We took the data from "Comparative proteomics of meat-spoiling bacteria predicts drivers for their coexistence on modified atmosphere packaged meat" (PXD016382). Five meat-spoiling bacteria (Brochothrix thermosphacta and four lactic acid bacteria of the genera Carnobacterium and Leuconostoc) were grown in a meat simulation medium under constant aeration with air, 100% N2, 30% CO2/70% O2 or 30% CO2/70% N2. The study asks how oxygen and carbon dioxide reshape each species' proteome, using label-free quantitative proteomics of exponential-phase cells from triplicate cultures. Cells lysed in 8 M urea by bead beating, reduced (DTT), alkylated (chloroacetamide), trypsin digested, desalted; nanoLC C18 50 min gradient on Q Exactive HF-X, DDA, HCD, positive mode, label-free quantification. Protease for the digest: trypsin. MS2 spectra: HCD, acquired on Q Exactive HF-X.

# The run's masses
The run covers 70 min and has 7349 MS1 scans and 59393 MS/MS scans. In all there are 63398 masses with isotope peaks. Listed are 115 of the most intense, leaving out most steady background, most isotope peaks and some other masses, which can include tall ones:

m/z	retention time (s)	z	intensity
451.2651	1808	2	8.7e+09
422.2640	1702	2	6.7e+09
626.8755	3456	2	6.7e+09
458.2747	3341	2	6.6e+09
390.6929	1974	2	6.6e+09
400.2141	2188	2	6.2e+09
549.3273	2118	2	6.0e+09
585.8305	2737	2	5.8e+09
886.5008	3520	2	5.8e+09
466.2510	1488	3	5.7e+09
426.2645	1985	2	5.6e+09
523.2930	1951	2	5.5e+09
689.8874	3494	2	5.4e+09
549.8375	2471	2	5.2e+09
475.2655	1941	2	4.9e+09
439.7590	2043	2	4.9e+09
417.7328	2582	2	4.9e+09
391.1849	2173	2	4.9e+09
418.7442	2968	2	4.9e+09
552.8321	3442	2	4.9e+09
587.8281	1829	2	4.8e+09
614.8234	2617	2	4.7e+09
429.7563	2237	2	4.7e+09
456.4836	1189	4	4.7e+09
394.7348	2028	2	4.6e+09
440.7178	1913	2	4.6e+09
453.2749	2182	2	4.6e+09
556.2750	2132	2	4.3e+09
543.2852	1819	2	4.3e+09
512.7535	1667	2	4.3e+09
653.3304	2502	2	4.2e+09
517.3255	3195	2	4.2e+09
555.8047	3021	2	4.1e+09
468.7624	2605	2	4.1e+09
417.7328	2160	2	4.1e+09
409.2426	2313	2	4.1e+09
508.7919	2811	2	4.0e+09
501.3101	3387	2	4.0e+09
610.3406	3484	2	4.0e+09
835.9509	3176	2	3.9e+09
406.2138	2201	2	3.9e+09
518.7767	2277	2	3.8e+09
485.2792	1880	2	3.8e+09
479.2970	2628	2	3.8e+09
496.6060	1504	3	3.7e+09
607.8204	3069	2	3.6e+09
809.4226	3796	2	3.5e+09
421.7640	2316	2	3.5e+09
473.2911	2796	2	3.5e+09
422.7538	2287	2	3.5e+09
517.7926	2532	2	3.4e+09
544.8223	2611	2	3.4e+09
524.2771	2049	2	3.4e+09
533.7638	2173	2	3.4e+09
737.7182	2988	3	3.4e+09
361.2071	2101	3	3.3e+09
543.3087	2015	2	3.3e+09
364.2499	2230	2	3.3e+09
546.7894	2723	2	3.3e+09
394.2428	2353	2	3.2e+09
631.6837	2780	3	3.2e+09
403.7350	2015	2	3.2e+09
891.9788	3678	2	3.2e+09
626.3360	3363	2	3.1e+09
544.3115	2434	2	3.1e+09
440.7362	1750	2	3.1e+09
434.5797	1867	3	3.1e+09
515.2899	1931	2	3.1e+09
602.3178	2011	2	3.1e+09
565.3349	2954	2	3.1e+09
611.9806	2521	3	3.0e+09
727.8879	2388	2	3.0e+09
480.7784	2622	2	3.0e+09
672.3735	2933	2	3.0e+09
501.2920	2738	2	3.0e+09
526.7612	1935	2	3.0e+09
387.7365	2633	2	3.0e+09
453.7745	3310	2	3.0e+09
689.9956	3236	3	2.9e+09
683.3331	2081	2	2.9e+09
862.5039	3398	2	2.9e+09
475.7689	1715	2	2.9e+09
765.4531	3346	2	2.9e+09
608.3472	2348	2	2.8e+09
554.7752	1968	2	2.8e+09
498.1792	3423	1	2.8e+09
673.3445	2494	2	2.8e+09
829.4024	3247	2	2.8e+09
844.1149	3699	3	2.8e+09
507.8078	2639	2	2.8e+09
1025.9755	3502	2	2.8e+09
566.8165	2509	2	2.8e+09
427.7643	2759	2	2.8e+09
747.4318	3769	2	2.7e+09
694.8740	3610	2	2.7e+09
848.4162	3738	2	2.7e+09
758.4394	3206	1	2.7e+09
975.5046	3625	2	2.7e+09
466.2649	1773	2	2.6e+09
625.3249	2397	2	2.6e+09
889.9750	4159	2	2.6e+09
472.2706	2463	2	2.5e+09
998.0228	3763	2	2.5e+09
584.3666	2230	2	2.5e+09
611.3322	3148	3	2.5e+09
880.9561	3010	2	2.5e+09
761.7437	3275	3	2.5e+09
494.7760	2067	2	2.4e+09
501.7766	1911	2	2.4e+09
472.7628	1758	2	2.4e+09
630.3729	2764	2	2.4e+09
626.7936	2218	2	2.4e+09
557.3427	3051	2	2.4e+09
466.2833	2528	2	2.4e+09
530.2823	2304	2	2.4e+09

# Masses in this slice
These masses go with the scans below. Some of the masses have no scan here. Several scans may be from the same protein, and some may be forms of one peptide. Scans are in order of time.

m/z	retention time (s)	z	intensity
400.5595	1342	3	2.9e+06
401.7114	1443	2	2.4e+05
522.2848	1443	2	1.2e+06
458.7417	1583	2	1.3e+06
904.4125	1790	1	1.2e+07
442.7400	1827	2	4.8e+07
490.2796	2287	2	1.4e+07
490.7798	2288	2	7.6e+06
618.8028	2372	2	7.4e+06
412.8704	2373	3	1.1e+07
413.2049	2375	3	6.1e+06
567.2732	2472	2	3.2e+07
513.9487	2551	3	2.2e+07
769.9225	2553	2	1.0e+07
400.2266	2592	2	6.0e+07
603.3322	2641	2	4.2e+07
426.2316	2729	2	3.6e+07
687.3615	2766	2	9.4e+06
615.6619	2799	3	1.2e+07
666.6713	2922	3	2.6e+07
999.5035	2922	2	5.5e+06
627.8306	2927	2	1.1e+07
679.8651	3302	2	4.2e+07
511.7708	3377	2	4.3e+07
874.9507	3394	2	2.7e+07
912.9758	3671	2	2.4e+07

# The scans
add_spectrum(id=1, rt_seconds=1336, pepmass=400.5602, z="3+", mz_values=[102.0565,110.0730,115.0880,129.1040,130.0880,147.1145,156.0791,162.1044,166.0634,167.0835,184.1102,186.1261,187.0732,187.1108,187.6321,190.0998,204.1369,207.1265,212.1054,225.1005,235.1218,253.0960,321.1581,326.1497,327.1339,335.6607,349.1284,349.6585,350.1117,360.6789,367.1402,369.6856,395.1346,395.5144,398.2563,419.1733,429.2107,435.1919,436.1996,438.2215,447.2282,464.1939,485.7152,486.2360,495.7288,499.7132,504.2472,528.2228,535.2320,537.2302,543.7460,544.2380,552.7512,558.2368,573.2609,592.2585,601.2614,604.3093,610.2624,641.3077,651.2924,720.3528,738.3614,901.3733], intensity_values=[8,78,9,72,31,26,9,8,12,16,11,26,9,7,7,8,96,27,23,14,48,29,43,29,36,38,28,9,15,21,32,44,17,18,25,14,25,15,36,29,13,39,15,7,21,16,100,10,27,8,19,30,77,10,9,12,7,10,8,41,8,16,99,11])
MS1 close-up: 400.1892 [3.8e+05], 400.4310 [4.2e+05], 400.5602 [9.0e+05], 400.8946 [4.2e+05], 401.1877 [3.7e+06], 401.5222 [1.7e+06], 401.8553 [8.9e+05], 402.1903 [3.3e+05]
Assignment: RLGAPTDDAKR, outside chance
Labelled peaks: 187.6321 y3(2+), 398.2563 b4, 604.3093 y5

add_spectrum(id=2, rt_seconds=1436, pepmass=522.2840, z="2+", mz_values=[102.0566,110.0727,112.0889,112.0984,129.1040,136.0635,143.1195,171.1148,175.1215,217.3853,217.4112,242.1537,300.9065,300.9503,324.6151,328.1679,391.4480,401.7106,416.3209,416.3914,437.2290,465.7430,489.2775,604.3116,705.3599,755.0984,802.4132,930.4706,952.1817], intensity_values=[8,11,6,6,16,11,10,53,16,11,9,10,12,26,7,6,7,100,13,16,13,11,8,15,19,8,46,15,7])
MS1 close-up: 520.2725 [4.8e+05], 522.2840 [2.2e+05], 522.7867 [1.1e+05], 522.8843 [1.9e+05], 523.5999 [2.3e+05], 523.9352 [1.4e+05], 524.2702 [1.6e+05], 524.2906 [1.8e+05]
Assignment: LGAPTDDAKR, secure
Labelled peaks: 112.0889 Imm-R-NH3, 143.1195 a2, 171.1148 b2, 175.1215 y1, 242.1537 b3, 401.7106 y7(2+), 437.2290 y8(2+), 465.7430 y9(2+), 604.3116 y5, 705.3599 y6, 802.4132 y7, 930.4706 y9

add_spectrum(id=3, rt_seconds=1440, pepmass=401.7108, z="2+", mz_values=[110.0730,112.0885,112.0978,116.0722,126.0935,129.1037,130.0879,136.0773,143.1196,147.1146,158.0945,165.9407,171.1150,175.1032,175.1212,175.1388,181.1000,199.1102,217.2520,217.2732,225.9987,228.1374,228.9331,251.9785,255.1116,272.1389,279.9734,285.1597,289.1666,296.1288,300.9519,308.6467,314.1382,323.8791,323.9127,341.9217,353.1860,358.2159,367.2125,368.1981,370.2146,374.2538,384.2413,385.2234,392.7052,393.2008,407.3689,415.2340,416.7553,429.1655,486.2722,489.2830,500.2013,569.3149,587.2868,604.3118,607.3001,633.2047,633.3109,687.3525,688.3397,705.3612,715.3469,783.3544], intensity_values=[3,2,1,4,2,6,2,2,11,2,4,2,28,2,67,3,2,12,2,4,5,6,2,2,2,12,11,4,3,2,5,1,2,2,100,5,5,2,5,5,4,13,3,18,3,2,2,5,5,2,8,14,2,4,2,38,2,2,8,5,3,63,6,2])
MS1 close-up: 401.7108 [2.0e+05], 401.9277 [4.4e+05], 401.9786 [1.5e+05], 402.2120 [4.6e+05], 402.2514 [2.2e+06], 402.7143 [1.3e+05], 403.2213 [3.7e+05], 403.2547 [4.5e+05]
Against scan 2, this peptide measures about 241.15 Da lighter. The two peak together, so the shorter may have broken off the longer in the ion source. The peaks in common include that scan's y1, y5 and y6.
Assignment: PTDDAKR, secure
Labelled peaks: 112.0885 Imm-R-NH3, 158.0945 y1-NH3, 171.1150 a2, 175.1212 y1, 181.1000 b2-H2O, 199.1102 b2, 296.1288 b3-H2O, 314.1382 b3, 353.1860 y6(2+), 374.2538 y3, 392.7052 prec-H2O(2+), 393.2008 prec-NH3(2+), 429.1655 b4, 489.2830 y4, 500.2013 b5, 587.2868 y5-NH3, 604.3118 y5, 687.3525 y6-H2O, 688.3397 y6-NH3, 705.3612 y6

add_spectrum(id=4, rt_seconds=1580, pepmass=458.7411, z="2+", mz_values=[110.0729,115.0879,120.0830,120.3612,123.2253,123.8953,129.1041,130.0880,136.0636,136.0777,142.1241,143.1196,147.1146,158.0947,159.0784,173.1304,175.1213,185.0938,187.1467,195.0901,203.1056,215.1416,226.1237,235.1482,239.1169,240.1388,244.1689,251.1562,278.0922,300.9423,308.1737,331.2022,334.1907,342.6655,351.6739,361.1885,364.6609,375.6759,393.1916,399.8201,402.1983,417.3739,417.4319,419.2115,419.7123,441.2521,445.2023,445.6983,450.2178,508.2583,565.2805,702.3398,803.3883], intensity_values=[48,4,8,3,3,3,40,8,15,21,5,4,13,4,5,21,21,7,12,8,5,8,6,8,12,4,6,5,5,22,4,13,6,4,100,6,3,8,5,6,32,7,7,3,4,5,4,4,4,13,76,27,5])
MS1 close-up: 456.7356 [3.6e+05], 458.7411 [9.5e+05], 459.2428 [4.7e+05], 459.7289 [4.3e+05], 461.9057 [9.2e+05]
Assignment: LTHGFGER, secure
Labelled peaks: 110.0729 Imm-H, 120.0830 Imm-F, 158.0947 y1-NH3, 175.1213 y1, 187.1467 a2, 195.0901 internal-HG, 215.1416 b2, 239.1169 internal-TH, 334.1907 b3-H2O, 342.6655 y6-H2O(2+), 351.6739 y6(2+), 361.1885 y3, 393.1916 y7-H2O(2+), 402.1983 y7(2+), 508.2583 y4, 565.2805 y5, 702.3398 y6, 803.3883 y7

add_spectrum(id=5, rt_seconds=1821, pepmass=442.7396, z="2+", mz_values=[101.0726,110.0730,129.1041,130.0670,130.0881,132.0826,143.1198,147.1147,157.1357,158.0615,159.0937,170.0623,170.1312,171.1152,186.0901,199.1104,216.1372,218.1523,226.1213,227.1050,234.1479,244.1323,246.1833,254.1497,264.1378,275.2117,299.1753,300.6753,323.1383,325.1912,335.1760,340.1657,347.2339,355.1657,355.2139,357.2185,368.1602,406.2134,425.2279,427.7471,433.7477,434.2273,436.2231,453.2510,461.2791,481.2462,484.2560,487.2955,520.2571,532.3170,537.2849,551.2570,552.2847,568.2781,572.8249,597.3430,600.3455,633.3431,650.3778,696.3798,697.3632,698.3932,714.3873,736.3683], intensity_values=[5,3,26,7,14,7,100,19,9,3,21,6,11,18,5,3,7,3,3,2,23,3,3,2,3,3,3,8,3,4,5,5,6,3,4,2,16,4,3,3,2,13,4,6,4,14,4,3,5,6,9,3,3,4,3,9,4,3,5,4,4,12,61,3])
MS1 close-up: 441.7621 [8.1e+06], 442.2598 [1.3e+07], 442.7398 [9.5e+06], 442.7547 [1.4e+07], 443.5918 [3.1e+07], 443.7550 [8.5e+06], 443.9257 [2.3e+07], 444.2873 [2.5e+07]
Assignment: WTIEHAK, secure
Labelled peaks: 110.0730 Imm-H, 129.1041 y1-H2O, 130.0881 y1-NH3, 147.1147 y1, 159.0937 Imm-W, 218.1523 y2, 299.1753 y5(2+), 355.2139 y3, 434.2273 prec-NH3(2+), 484.2560 y4, 597.3430 y5, 698.3932 y6

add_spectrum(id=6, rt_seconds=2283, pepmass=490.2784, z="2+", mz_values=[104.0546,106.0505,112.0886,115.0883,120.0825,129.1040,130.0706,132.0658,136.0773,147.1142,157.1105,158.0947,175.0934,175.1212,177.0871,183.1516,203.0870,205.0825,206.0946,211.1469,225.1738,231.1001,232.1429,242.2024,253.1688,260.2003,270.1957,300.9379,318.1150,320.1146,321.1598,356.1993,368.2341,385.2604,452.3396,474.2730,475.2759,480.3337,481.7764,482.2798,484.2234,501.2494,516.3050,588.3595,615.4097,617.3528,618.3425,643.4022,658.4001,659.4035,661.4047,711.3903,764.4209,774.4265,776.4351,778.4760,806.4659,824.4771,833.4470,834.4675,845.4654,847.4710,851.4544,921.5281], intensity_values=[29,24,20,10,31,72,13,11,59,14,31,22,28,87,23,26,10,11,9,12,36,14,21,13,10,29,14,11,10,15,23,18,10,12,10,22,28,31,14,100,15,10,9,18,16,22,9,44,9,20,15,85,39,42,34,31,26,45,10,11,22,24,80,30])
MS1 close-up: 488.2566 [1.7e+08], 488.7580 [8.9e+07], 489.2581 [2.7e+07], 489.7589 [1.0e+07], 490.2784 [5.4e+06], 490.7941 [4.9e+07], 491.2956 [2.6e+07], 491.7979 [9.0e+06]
Assignment: KSFTMPLR, secure
Labelled peaks: 104.0546 Imm-M, 112.0886 Imm-R-NH3, 120.0825 Imm-F, 157.1105 y1-H2O, 158.0947 y1-NH3, 175.1212 y1, 270.1957 y2-H2O, 368.2341 y3-NH3, 385.2604 y3, 516.3050 y4, 617.3528 y5, 764.4209 y6, 833.4470 y7-H2O, 851.4544 y7

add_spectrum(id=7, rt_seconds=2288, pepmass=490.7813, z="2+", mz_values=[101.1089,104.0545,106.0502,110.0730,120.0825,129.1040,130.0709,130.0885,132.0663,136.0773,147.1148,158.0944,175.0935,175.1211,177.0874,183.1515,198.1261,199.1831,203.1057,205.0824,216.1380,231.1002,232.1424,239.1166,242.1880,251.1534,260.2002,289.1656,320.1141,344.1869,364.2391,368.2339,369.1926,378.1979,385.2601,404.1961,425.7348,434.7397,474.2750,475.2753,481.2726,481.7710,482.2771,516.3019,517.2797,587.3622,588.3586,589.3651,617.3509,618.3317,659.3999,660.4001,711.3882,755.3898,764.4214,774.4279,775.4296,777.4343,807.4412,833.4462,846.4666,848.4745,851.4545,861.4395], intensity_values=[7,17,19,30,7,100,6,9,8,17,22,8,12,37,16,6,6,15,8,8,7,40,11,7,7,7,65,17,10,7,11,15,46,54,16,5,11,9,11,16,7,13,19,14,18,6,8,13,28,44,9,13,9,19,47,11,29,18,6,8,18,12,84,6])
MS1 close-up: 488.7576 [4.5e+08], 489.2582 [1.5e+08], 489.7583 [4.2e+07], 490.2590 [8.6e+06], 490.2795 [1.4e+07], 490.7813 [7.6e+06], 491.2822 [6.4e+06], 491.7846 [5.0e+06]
Assignment: KSFTMPLR picked at isotope +1, secure
Labelled peaks: 101.1089 a1, 104.0545 Imm-M, 120.0825 Imm-F, 158.0944 y1-NH3, 175.1211 y1, 198.1261 b2-H2O, 216.1380 b2, 368.2339 y3-NH3, 385.2601 y3, 481.2726 prec-H2O(2+), 481.7710 prec-NH3(2+), 482.2771 prec-NH3(2+) M+1, 516.3019 y4, 617.3509 y5, 764.4214 y6, 833.4462 y7-H2O, 851.4545 y7

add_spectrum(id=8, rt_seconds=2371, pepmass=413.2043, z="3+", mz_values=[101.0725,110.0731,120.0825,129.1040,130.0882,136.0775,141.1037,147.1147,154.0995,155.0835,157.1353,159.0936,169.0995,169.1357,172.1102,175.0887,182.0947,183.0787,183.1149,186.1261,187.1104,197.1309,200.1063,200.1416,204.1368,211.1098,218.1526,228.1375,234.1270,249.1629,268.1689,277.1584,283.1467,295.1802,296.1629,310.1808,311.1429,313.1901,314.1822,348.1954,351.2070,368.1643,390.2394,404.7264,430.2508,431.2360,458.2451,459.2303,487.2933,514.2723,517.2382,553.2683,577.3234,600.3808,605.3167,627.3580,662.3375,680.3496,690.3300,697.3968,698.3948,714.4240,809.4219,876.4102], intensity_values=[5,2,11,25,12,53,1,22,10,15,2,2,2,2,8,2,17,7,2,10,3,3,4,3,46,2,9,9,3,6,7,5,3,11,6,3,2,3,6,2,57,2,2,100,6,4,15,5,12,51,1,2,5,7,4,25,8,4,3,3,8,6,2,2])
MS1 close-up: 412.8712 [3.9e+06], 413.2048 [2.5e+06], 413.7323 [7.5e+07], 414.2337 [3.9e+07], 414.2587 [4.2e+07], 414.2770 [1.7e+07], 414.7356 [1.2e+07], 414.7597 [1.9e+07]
Assignment: VNFWHNEYK picked at isotope +1, favoured
Labelled peaks: 110.0731 Imm-H, 120.0825 Imm-F, 129.1040 y1-H2O, 130.0882 y1-NH3, 136.0775 Imm-Y, 147.1147 y1, 159.0936 Imm-W, 186.1261 a2, 211.1098 y3-H2O(2+), 310.1808 y2, 553.2683 y4, 690.3300 y5, 876.4102 y6

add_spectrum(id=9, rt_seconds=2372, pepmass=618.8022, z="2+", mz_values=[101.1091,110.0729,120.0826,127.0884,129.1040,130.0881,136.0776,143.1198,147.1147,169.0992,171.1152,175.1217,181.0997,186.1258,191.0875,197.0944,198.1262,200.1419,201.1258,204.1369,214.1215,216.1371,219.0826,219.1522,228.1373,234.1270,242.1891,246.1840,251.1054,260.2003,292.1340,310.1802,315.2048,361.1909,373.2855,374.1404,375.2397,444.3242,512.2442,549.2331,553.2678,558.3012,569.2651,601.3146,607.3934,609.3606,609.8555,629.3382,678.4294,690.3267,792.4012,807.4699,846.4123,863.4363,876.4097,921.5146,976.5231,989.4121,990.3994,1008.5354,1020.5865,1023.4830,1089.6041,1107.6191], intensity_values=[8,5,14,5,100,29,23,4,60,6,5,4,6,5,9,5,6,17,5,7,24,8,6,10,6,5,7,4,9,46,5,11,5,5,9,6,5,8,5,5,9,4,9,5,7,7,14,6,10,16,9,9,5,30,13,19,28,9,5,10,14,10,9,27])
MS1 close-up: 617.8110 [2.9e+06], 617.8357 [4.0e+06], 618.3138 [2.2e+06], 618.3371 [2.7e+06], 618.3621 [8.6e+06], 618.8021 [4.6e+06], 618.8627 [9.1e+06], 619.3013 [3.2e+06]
Assignment: VNFWHNEYK, secure
Labelled peaks: 101.1091 Imm-K, 110.0729 Imm-H, 120.0826 Imm-F, 129.1040 y1-H2O, 130.0881 y1-NH3, 136.0776 Imm-Y, 147.1147 y1, 186.1258 a2, 197.0944 b2-NH3, 214.1215 b2, 310.1802 y2, 361.1909 b3, 512.2442 y7(2+), 553.2678 y4, 569.2651 y8(2+), 690.3267 y5, 876.4097 y6, 1023.4830 y7

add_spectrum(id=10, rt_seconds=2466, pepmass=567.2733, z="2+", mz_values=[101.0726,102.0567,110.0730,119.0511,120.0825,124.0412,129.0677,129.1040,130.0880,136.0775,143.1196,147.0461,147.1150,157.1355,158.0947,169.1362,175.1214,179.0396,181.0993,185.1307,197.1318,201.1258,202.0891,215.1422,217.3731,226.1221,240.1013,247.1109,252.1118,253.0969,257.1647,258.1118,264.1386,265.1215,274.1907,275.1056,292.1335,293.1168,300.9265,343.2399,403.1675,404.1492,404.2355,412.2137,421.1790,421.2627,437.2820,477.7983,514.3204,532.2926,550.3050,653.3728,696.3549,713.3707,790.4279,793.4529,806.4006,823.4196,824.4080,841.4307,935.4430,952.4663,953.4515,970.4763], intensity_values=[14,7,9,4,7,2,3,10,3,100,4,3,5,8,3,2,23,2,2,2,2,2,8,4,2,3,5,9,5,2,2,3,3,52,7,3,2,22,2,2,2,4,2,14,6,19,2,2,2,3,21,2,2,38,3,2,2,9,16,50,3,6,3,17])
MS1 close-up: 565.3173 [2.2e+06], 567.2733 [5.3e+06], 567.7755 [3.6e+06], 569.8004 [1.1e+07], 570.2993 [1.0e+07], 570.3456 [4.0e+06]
Assignment: YEQYEFVR, secure
Labelled peaks: 101.0726 Imm-Q, 102.0567 Imm-E, 120.0825 Imm-F, 136.0775 Imm-Y, 158.0947 y1-NH3, 175.1214 y1, 240.1013 internal-EQ-H2O, 257.1647 y2-NH3, 258.1118 internal-EQ, 264.1386 internal-QY-CO, 265.1215 a2, 274.1907 y2, 275.1056 b2-H2O, 292.1335 internal-QY, 293.1168 b2, 403.1675 b3-H2O, 404.1492 b3-NH3, 404.2355 y3-NH3, 412.2137 y6-H2O(2+), 421.1790 b3, 421.2627 y3, 532.2926 y4-H2O, 550.3050 y4, 713.3707 y5, 823.4196 y6-H2O, 824.4080 y6-NH3, 841.4307 y6, 952.4663 y7-H2O, 953.4515 y7-NH3, 970.4763 y7

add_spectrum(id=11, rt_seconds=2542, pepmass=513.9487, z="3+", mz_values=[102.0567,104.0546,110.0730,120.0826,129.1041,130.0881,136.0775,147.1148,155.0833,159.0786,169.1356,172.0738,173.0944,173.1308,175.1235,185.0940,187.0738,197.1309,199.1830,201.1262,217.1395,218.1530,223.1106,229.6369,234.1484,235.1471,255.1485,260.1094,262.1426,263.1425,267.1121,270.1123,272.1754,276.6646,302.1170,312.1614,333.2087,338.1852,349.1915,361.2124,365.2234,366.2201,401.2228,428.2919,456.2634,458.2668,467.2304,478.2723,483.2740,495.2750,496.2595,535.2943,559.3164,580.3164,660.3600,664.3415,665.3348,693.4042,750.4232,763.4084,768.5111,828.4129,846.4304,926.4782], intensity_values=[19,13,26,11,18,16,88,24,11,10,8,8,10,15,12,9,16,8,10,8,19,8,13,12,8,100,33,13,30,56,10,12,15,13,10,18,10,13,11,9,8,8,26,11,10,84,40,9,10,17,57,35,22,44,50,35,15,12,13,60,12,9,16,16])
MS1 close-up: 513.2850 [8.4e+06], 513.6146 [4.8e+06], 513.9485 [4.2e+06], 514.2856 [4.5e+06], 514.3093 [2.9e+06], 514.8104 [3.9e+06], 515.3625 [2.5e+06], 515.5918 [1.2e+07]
Assignment: SIHELLGETTPVDK picked at isotope +1, secure
Labelled peaks: 102.0567 Imm-E, 110.0730 Imm-H, 129.1041 y1-H2O, 130.0881 y1-NH3, 147.1148 y1, 173.1308 a2, 201.1262 b2, 229.6369 y4(2+), 262.1426 y2, 312.1614 internal-PVD, 338.1852 b3, 361.2124 y3, 401.2228 y11(3+), 458.2668 y4, 467.2304 b4, 559.3164 y5, 580.3164 b5, 660.3600 y6, 693.4042 b6, 750.4232 b7, 828.4129 y8-H2O, 846.4304 y8

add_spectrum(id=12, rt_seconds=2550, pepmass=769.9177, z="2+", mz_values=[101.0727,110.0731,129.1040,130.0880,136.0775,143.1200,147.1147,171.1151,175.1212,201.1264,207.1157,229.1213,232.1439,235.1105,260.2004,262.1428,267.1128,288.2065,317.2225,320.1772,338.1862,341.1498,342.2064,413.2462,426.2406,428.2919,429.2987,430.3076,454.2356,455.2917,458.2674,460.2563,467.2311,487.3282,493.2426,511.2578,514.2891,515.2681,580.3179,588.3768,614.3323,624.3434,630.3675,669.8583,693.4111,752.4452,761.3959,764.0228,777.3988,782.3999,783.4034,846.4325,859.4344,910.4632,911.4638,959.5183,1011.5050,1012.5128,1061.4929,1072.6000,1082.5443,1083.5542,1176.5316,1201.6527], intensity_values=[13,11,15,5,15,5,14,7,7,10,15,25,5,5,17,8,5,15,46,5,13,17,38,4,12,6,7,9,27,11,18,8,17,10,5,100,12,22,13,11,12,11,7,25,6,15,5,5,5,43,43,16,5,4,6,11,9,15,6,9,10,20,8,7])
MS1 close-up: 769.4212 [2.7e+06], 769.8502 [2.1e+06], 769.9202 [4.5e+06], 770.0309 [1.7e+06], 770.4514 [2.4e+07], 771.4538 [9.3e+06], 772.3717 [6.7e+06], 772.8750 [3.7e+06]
Assignment: SIHELLGETTPVDK, secure
Labelled peaks: 110.0731 Imm-H, 129.1040 y1-H2O, 130.0880 y1-NH3, 147.1147 y1, 201.1264 b2, 262.1428 y2, 320.1772 b3-H2O, 338.1862 b3, 413.2462 internal-ELLG, 458.2674 y4, 467.2311 b4, 580.3179 b5, 669.8583 y12(2+), 846.4325 y8, 959.5183 y9, 1072.6000 y10, 1201.6527 y11
Another precursor seems to contribute: DILIATQPGNPQNR (2+), giving 175.1212 y1, 229.1213 b2, 342.2064 b3, 455.2917 b4, 782.3999 y7, 910.4632 y8, 1011.5050 y9, 1082.5443 y10

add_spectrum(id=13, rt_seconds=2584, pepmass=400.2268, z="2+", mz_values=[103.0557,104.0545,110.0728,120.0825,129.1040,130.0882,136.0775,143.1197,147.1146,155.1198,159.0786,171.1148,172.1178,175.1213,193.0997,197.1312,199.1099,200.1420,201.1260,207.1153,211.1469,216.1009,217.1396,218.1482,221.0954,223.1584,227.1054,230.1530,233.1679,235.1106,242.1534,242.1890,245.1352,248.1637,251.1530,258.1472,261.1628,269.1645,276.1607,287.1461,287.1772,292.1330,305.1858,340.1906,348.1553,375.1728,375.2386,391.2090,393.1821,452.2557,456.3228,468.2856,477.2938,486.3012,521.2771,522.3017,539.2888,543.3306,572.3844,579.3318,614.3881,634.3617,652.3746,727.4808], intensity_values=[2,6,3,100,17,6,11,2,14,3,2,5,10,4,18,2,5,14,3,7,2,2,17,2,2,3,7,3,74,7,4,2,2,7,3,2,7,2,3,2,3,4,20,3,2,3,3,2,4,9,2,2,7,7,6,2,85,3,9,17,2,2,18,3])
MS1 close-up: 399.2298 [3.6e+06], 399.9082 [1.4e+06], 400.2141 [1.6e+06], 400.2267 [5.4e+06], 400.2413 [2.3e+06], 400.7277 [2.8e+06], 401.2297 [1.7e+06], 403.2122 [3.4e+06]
Assignment: FISFGTK, secure
Labelled peaks: 120.0825 Imm-F, 129.1040 y1-H2O, 130.0882 y1-NH3, 147.1146 y1, 159.0786 internal-GT, 201.1260 internal-IS, 207.1153 internal-SF-CO, 230.1530 y2-H2O, 233.1679 a2, 235.1106 internal-SF, 248.1637 y2, 261.1628 b2, 287.1772 y3-H2O, 292.1330 internal-SFG, 305.1858 y3, 393.1821 internal-SFGT, 452.2557 y4, 521.2771 y5-H2O, 539.2888 y5, 634.3617 y6-H2O, 652.3746 y6

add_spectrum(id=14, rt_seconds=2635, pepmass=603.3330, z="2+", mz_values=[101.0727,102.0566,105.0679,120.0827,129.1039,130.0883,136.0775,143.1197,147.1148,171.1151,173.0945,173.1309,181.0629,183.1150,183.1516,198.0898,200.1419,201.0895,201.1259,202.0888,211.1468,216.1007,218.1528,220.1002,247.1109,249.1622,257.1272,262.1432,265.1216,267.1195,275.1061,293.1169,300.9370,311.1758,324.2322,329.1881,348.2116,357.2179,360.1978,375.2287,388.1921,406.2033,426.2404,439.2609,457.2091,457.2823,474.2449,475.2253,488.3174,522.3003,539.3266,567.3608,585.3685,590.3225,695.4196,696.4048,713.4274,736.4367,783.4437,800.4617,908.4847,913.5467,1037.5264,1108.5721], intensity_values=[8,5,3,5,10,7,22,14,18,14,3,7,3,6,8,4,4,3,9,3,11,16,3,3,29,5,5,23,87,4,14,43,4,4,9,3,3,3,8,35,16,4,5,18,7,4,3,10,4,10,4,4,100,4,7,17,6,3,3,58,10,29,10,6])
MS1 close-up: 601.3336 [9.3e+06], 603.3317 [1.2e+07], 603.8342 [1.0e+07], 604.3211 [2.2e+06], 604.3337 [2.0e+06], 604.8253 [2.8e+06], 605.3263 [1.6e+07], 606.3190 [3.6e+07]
Assignment: EYLSQPILN[Deamidated]K, secure
Labelled peaks: 101.0727 Imm-Q, 102.0566 a1, 129.1039 y1-H2O, 130.0883 y1-NH3, 136.0775 Imm-Y, 147.1148 y1, 173.1309 internal-LS-CO, 183.1150 internal-LS-H2O, 183.1516 internal-PI-CO, 198.0898 internal-SQ-H2O, 201.1259 internal-LS, 211.1468 internal-PI, 216.1007 internal-SQ, 262.1432 y2, 265.1216 a2, 275.1061 b2-H2O, 293.1169 b2, 311.1758 internal-LSQ-H2O, 324.2322 internal-PIL, 329.1881 internal-LSQ, 357.2179 y6(2+), 375.2287 y3, 388.1921 b3-H2O, 406.2033 b3, 426.2404 internal-LSQP, 439.2609 internal-PILN[Deamidated], 457.2823 y8(2+), 475.2253 b4-H2O, 488.3174 y4, 585.3685 y5, 696.4048 y6-NH3, 713.4274 y6, 800.4617 y7, 913.5467 y8

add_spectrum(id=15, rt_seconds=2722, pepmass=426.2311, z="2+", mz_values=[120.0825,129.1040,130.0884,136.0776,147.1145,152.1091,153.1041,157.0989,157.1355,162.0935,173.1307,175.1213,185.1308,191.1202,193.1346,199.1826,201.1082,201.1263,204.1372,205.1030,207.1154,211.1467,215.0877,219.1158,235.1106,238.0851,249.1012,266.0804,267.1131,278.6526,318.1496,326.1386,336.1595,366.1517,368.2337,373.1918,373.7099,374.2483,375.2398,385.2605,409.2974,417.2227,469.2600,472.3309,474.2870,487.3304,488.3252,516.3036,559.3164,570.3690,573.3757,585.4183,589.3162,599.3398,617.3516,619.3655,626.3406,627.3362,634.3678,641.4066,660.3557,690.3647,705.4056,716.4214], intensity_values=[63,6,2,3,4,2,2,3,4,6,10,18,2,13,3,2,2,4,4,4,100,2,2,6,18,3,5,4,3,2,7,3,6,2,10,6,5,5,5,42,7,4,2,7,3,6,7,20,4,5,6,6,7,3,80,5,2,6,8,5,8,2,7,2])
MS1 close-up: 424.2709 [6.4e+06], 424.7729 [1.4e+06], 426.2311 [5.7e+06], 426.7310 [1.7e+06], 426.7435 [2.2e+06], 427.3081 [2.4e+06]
Relative to scan 6, this peptide measures about 128.09 Da lighter. The peaks in common include that scan's y1, y3, y4 and y5.
Assignment: SFTMPLR, secure
Labelled peaks: 120.0825 Imm-F, 175.1213 y1, 207.1154 a2, 211.1467 internal-PL, 235.1106 b2, 318.1496 b3-H2O, 336.1595 b3, 368.2337 y3-NH3, 373.7099 y6-H2O(2+), 385.2605 y3, 417.2227 prec-H2O(2+), 516.3036 y4, 599.3398 y5-H2O, 617.3516 y5
Another precursor seems to contribute: FAM[Oxidation]IGLGK (2+), giving 147.1145 y1, 204.1372 y2, 219.1158 b2, 366.1517 b3, 487.3304 y5, 634.3678 y6, 705.4056 y7

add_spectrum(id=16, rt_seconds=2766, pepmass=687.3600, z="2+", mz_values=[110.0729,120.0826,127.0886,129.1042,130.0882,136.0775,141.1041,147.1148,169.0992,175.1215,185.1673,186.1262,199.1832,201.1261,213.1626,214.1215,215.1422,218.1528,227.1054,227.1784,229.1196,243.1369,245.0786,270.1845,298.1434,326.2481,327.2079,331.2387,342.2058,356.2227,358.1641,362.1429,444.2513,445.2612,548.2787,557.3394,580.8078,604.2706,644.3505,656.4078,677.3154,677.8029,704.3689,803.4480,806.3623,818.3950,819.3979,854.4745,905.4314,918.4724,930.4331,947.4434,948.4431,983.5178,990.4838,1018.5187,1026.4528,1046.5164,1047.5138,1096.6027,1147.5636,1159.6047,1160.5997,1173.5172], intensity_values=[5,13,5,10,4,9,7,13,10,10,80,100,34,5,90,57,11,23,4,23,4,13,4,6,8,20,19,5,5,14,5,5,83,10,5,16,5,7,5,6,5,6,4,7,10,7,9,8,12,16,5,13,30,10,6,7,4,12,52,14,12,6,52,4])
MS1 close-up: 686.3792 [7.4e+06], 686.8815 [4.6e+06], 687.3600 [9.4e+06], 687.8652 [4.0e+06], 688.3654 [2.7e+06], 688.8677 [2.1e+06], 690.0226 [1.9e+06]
Assignment: NVLEDM[Oxidation]VLPEAK, secure
Labelled peaks: 129.1042 y1-H2O, 130.0882 y1-NH3, 147.1148 y1, 186.1262 a2, 201.1261 y2-NH3, 214.1215 b2, 215.1422 internal-LE-CO, 218.1528 y2, 227.1054 internal-PE, 243.1369 internal-LE, 245.0786 internal-ED, 298.1434 internal-PEA, 327.2079 b3, 342.2058 internal-VLE, 358.1641 internal-LED, 362.1429 internal-DM[Oxidation]V, 444.2513 y4, 557.3394 y5, 580.8078 y10(2+), 656.4078 y6, 803.4480 y7, 854.4745 y8-CH4SO, 918.4724 y8, 983.5178 y9-CH4SO, 1047.5138 y9, 1096.6027 y10-CH4SO, 1160.5997 y10
Another precursor seems to contribute: VLIVEDEENLAK (2+), giving 213.1626 b2, 326.2481 b3, 331.2387 y3, 818.3950 y7, 947.4434 y8, 1046.5164 y9, 1159.6047 y10

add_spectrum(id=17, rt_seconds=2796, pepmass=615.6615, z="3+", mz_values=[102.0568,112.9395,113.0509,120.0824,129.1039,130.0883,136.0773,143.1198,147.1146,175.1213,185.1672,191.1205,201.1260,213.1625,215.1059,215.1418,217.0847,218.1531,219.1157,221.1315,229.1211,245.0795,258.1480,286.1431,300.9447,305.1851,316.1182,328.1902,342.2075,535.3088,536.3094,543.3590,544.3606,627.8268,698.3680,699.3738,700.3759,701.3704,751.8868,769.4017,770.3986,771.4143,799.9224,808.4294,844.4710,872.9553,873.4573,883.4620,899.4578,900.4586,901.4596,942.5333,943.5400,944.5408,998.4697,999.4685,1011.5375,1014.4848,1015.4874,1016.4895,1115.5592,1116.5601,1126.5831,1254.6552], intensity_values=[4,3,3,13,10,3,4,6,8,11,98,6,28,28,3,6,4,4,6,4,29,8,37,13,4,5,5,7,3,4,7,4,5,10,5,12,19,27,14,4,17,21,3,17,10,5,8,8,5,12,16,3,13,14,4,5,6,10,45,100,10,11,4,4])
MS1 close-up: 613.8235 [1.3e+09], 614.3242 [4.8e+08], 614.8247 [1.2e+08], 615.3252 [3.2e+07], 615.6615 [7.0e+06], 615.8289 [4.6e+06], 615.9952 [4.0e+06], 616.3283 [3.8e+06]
Assignment: VELTFGADKLTNSYSAK picked at isotope +1, secure
Labelled peaks: 102.0568 Imm-E, 120.0824 Imm-F, 129.1039 y1-H2O, 130.0883 y1-NH3, 136.0773 Imm-Y, 147.1146 y1, 201.1260 a2, 218.1531 y2, 229.1211 b2, 305.1851 y3, 342.2075 b3, 627.8268 y12(2+), 700.3759 b7-H2O, 701.3704 y13(2+), 751.8868 y14(2+), 770.3986 b14(2+), 799.9224 y15-NH3(2+), 808.4294 y15(2+), 872.9553 y16(2+), 873.4573 y16(2+) M+1, 883.4620 y8, 1126.5831 y10, 1254.6552 y12

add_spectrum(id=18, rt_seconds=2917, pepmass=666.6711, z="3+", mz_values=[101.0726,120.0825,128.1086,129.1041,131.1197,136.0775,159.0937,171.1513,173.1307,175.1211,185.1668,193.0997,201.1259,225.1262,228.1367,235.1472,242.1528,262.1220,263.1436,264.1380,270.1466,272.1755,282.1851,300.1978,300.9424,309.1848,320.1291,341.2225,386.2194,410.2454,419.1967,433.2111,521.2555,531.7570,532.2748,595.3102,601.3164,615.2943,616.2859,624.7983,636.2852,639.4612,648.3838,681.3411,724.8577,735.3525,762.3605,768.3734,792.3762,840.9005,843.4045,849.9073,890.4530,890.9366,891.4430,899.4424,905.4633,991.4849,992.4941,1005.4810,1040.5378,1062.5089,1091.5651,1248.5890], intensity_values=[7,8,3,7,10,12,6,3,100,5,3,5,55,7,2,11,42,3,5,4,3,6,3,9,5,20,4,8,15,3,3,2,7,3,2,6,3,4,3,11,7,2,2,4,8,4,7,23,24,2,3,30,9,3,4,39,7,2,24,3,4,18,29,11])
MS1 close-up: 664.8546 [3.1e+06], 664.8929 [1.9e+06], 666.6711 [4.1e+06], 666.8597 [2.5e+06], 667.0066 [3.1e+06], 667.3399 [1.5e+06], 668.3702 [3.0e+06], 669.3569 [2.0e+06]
Assignment: TVVYSSLWGDKFNDNPR, secure
Labelled peaks: 120.0825 Imm-F, 136.0775 Imm-Y, 159.0937 Imm-W, 173.1307 a2, 175.1211 y1, 201.1259 b2, 235.1472 internal-VY-CO, 262.1220 internal-FN, 263.1436 internal-VY, 272.1755 y2, 282.1851 b3-H2O, 300.1978 b3, 386.2194 y3, 531.7570 y9(2+), 615.2943 y5, 616.2859 y10-NH3(2+), 624.7983 y10(2+), 681.3411 y11(2+), 724.8577 y12(2+), 762.3605 y6, 768.3734 y13(2+), 840.9005 y14-H2O(2+), 849.9073 y14(2+), 890.4530 y7, 890.9366 y15-NH3(2+), 891.4430 y15-NH3(2+) M+1, 899.4424 y15(2+), 1005.4810 y8, 1062.5089 y9, 1248.5890 y10
Another precursor seems to contribute: LQVSLGVDTGMGR (2+), giving 242.1528 b2, 341.2225 b3, 521.2555 y5, 636.2852 y6, 735.3525 y7, 792.3762 y8, 905.4633 y9, 992.4941 y10, 1091.5651 y11

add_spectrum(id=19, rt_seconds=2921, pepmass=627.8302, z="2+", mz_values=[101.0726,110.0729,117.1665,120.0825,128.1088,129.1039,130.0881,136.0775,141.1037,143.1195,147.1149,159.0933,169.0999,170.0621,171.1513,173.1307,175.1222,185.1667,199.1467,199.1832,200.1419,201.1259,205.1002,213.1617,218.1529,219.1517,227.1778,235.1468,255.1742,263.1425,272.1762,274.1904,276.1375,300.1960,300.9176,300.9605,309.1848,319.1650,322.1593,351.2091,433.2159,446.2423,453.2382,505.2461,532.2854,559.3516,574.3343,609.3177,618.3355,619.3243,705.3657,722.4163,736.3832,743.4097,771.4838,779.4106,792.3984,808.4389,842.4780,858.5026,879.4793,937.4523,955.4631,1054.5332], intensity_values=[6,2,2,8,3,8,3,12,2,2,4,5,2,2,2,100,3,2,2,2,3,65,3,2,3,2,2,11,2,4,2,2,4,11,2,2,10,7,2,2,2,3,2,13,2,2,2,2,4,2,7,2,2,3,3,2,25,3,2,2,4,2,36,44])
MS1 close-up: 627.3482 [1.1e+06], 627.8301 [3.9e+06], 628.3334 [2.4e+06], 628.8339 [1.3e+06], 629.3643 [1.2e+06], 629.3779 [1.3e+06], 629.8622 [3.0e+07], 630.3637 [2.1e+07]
Compared with scan 18, the neutral mass is about 743.35 Da lighter. Recurring here: that scan's b2 and b3. Moved by the same mass: scan 18's y9 to 319.1650 (y3 here), y10 to 505.2461 (y4 here).
Assignment: TVVYSSLWGDK, secure
Labelled peaks: 129.1039 y1-H2O, 130.0881 y1-NH3, 136.0775 Imm-Y, 147.1149 y1, 159.0933 Imm-W, 171.1513 internal-VV-CO, 173.1307 a2, 199.1467 internal-VV, 201.1259 b2, 235.1468 internal-VY-CO, 263.1425 internal-VY, 300.1960 b3, 319.1650 y3, 505.2461 y4, 532.2854 b5-H2O, 618.3355 y5, 705.3657 y6, 792.3984 y7, 937.4523 y8-H2O, 955.4631 y8, 1054.5332 y9

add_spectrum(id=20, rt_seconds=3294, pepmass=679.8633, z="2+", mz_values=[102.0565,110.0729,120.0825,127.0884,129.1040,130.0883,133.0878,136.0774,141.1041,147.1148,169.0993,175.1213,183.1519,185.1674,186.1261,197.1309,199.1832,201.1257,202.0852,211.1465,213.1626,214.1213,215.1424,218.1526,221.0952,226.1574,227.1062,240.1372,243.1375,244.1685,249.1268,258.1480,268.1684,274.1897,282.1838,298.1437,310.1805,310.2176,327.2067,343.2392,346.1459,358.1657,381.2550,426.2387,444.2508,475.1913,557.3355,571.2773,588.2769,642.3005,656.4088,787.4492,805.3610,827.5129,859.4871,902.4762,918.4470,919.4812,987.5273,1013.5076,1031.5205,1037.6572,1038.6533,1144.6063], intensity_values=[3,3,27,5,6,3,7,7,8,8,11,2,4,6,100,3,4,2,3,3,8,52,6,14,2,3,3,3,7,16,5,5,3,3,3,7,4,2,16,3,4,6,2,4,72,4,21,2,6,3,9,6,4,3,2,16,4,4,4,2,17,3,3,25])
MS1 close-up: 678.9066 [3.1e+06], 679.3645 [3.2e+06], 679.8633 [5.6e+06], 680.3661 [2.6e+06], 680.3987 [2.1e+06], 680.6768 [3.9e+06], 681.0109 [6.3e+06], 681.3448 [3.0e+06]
Assignment: NVLEDMVLPEAK picked at isotope +1, secure
Labelled peaks: 102.0565 Imm-E, 129.1040 y1-H2O, 130.0883 y1-NH3, 147.1148 y1, 183.1519 internal-LP-CO, 185.1674 internal-VL-CO, 186.1261 a2, 201.1257 y2-NH3, 211.1465 internal-LP, 213.1626 internal-VL, 214.1213 b2, 215.1424 internal-LE-CO, 218.1526 y2, 227.1062 internal-PE, 243.1375 internal-LE, 298.1437 internal-PEA, 310.1805 b3-NH3, 310.2176 internal-VLP, 327.2067 b3, 346.1459 internal-DMV, 358.1657 internal-LED, 426.2387 y4-H2O, 444.2508 y4, 475.1913 internal-EDMV, 557.3355 y5, 571.2773 b5, 656.4088 y6, 787.4492 y7, 902.4762 y8, 1013.5076 y9-H2O, 1031.5205 y9, 1144.6063 y10

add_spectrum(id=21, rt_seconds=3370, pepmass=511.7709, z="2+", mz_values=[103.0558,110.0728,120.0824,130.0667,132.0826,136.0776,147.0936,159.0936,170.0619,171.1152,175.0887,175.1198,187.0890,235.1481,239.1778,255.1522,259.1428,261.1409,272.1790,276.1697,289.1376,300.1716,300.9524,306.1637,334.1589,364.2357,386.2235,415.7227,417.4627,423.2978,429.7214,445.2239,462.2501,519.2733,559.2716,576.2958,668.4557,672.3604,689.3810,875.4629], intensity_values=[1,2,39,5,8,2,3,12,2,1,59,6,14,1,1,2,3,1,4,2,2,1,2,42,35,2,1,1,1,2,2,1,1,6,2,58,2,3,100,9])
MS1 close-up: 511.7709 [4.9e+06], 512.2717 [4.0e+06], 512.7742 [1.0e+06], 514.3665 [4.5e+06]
Assignment: FWLGGWTR, secure
Labelled peaks: 120.0824 Imm-F, 159.0936 Imm-W, 171.1152 internal-LG, 175.1198 y1, 259.1428 y2-NH3, 272.1790 internal-WL-CO, 276.1697 y2, 300.1716 internal-WL, 306.1637 a2, 334.1589 b2, 429.7214 y7-NH3(2+), 445.2239 y3-NH3, 462.2501 y3, 519.2733 y4, 559.2716 y5-NH3, 576.2958 y5, 672.3604 y6-NH3, 689.3810 y6, 875.4629 y7

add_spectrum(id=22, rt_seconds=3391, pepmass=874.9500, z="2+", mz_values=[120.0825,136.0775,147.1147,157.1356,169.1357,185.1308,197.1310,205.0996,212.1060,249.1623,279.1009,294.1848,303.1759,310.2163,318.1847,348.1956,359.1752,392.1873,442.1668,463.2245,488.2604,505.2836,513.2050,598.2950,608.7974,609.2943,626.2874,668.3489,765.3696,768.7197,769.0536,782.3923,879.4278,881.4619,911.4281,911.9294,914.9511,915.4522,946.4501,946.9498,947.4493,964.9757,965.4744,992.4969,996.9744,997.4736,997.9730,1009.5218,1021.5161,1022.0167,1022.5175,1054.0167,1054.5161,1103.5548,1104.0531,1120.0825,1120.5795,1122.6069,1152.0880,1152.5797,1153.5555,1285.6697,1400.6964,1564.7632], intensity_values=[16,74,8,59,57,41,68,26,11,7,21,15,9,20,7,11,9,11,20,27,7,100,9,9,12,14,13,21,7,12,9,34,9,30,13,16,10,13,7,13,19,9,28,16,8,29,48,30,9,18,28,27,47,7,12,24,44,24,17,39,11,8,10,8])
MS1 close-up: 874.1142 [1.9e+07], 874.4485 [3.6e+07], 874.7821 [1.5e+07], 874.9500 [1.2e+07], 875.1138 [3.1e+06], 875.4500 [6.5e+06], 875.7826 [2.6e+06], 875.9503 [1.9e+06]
Assignment: AIYDYLQVNYPNFK picked at isotope +1, secure
Labelled peaks: 120.0825 Imm-F, 136.0775 Imm-Y, 147.1147 y1, 157.1356 a2, 185.1308 b2, 294.1848 y2, 348.1956 b3, 359.1752 internal-PNF, 392.1873 internal-IYD, 442.1668 internal-YDY, 463.2245 b4, 488.2604 y4-NH3, 505.2836 y4, 598.2950 a5, 626.2874 b5, 668.3489 y5, 765.3696 y6-NH3, 782.3923 y6, 881.4619 y7, 992.4969 y8-NH3, 1009.5218 y8, 1122.6069 y9, 1285.6697 y10, 1400.6964 y11

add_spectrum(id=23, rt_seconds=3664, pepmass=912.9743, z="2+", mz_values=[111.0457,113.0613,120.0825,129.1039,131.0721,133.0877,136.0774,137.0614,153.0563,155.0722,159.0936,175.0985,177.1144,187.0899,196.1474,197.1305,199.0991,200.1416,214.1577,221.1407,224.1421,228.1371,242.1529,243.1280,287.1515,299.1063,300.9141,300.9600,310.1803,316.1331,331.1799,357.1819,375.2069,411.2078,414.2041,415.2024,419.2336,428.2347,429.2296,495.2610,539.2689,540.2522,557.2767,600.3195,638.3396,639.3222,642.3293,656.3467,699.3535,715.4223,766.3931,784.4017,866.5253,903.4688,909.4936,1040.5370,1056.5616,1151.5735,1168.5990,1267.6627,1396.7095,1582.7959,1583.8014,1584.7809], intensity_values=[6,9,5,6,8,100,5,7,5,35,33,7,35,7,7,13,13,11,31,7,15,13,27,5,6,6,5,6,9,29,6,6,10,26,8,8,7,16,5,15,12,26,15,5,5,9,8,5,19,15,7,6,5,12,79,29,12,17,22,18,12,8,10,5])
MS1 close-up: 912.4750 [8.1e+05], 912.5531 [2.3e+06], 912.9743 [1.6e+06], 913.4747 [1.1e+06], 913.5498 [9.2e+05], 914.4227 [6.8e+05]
Assignment: QLWEVQMPLGFGQYK picked at isotope +1, secure
Labelled peaks: 120.0825 Imm-F, 129.1039 y1-H2O, 136.0774 Imm-Y, 159.0936 Imm-W, 200.1416 internal-VQ-CO, 214.1577 a2, 224.1421 b2-H2O, 228.1371 internal-VQ, 242.1529 b2, 310.1803 y2, 316.1331 internal-WE, 357.1819 internal-EVQ, 375.2069 internal-LGFG, 411.2078 b3-NH3, 415.2024 internal-WEV, 428.2347 b3, 495.2610 y4, 539.2689 b4-H2O, 540.2522 b4-NH3, 557.2767 b4, 600.3195 internal-PLGFGQ, 638.3396 b5-H2O, 639.3222 b5-NH3, 642.3293 y5, 656.3467 b5, 699.3535 y6, 766.3931 b6-H2O, 784.4017 b6, 903.4688 prec-H2O(2+), 909.4936 y8, 1040.5370 y9, 1151.5735 y10-NH3, 1168.5990 y10, 1267.6627 y11, 1396.7095 y12, 1582.7959 y13, 1583.8014 y13 M+1

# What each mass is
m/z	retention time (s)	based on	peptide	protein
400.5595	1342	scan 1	RLGAPTDDAKR (only a guess)	CDP-glycerol:poly(Glycerophosphate) glycerophosphotransferase (A0ABM9V7V1), if the peptide is right
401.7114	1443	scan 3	PTDDAKR	CDP-glycerol:poly(Glycerophosphate) glycerophosphotransferase (A0ABM9V7V1)
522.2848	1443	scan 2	LGAPTDDAKR	CDP-glycerol:poly(Glycerophosphate) glycerophosphotransferase (A0ABM9V7V1)
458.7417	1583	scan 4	LTHGFGER	CDP-glycerol:poly(Glycerophosphate) glycerophosphotransferase (A0ABM9V7V1)
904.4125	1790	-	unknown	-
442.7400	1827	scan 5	WTIEHAK	CDP-glycerol:poly(Glycerophosphate) glycerophosphotransferase (A0ABM9V7V1)
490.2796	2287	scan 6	KSFTMPLR	CDP-glycerol:poly(Glycerophosphate) glycerophosphotransferase (A0ABM9V7V1)
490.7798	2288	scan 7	KSFTMPLR picked at isotope +1	CDP-glycerol:poly(Glycerophosphate) glycerophosphotransferase (A0ABM9V7V1)
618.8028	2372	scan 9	VNFWHNEYK	CDP-glycerol:poly(Glycerophosphate) glycerophosphotransferase (A0ABM9V7V1)
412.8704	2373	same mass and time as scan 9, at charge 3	VNFWHNEYK	CDP-glycerol:poly(Glycerophosphate) glycerophosphotransferase (A0ABM9V7V1)
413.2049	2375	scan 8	VNFWHNEYK picked at isotope +1 (uncertain)	CDP-glycerol:poly(Glycerophosphate) glycerophosphotransferase (A0ABM9V7V1), if the peptide is right
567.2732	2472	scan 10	YEQYEFVR	CDP-glycerol:poly(Glycerophosphate) glycerophosphotransferase (A0ABM9V7V1)
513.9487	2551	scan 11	SIHELLGETTPVDK picked at isotope +1	CDP-glycerol:poly(Glycerophosphate) glycerophosphotransferase (A0ABM9V7V1)
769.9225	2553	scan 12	SIHELLGETTPVDK	CDP-glycerol:poly(Glycerophosphate) glycerophosphotransferase (A0ABM9V7V1)
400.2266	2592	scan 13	FISFGTK	CDP-glycerol:poly(Glycerophosphate) glycerophosphotransferase (A0ABM9V7V1)
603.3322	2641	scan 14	EYLSQPILN[Deamidated]K	CDP-glycerol:poly(Glycerophosphate) glycerophosphotransferase (A0ABM9V7V1)
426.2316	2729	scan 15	SFTMPLR	CDP-glycerol:poly(Glycerophosphate) glycerophosphotransferase (A0ABM9V7V1)
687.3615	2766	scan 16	NVLEDM[Oxidation]VLPEAK	CDP-glycerol:poly(Glycerophosphate) glycerophosphotransferase (A0ABM9V7V1)
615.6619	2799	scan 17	VELTFGADKLTNSYSAK picked at isotope +1	CDP-glycerol:poly(Glycerophosphate) glycerophosphotransferase (A0ABM9V7V1)
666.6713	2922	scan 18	TVVYSSLWGDKFNDNPR	CDP-glycerol:poly(Glycerophosphate) glycerophosphotransferase (A0ABM9V7V1)
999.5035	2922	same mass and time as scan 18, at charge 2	TVVYSSLWGDKFNDNPR	CDP-glycerol:poly(Glycerophosphate) glycerophosphotransferase (A0ABM9V7V1)
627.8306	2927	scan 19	TVVYSSLWGDK	CDP-glycerol:poly(Glycerophosphate) glycerophosphotransferase (A0ABM9V7V1)
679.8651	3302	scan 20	NVLEDMVLPEAK picked at isotope +1	CDP-glycerol:poly(Glycerophosphate) glycerophosphotransferase (A0ABM9V7V1)
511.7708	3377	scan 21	FWLGGWTR	CDP-glycerol:poly(Glycerophosphate) glycerophosphotransferase (A0ABM9V7V1)
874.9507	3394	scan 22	AIYDYLQVNYPNFK picked at isotope +1	CDP-glycerol:poly(Glycerophosphate) glycerophosphotransferase (A0ABM9V7V1)
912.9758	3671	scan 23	QLWEVQMPLGFGQYK picked at isotope +1	CDP-glycerol:poly(Glycerophosphate) glycerophosphotransferase (A0ABM9V7V1)

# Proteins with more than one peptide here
- Scans 2, 3, 4, 5, 6, 7, 9, 10, 11, 12, 13, 14, 15, 16, 17, 18, 19, 20, 21, 22 and 23: 18 peptides of CDP-glycerol:poly(Glycerophosphate) glycerophosphotransferase (C122C_1347, A0ABM9V7V1). These scans cover residues 567-573, 606-615, 628-635, 686-693, 698-714, 716-738, 755-762, 766-779, 813-862 and 869-887 of its 1182 residues. Scans 1 and 8 may belong here too.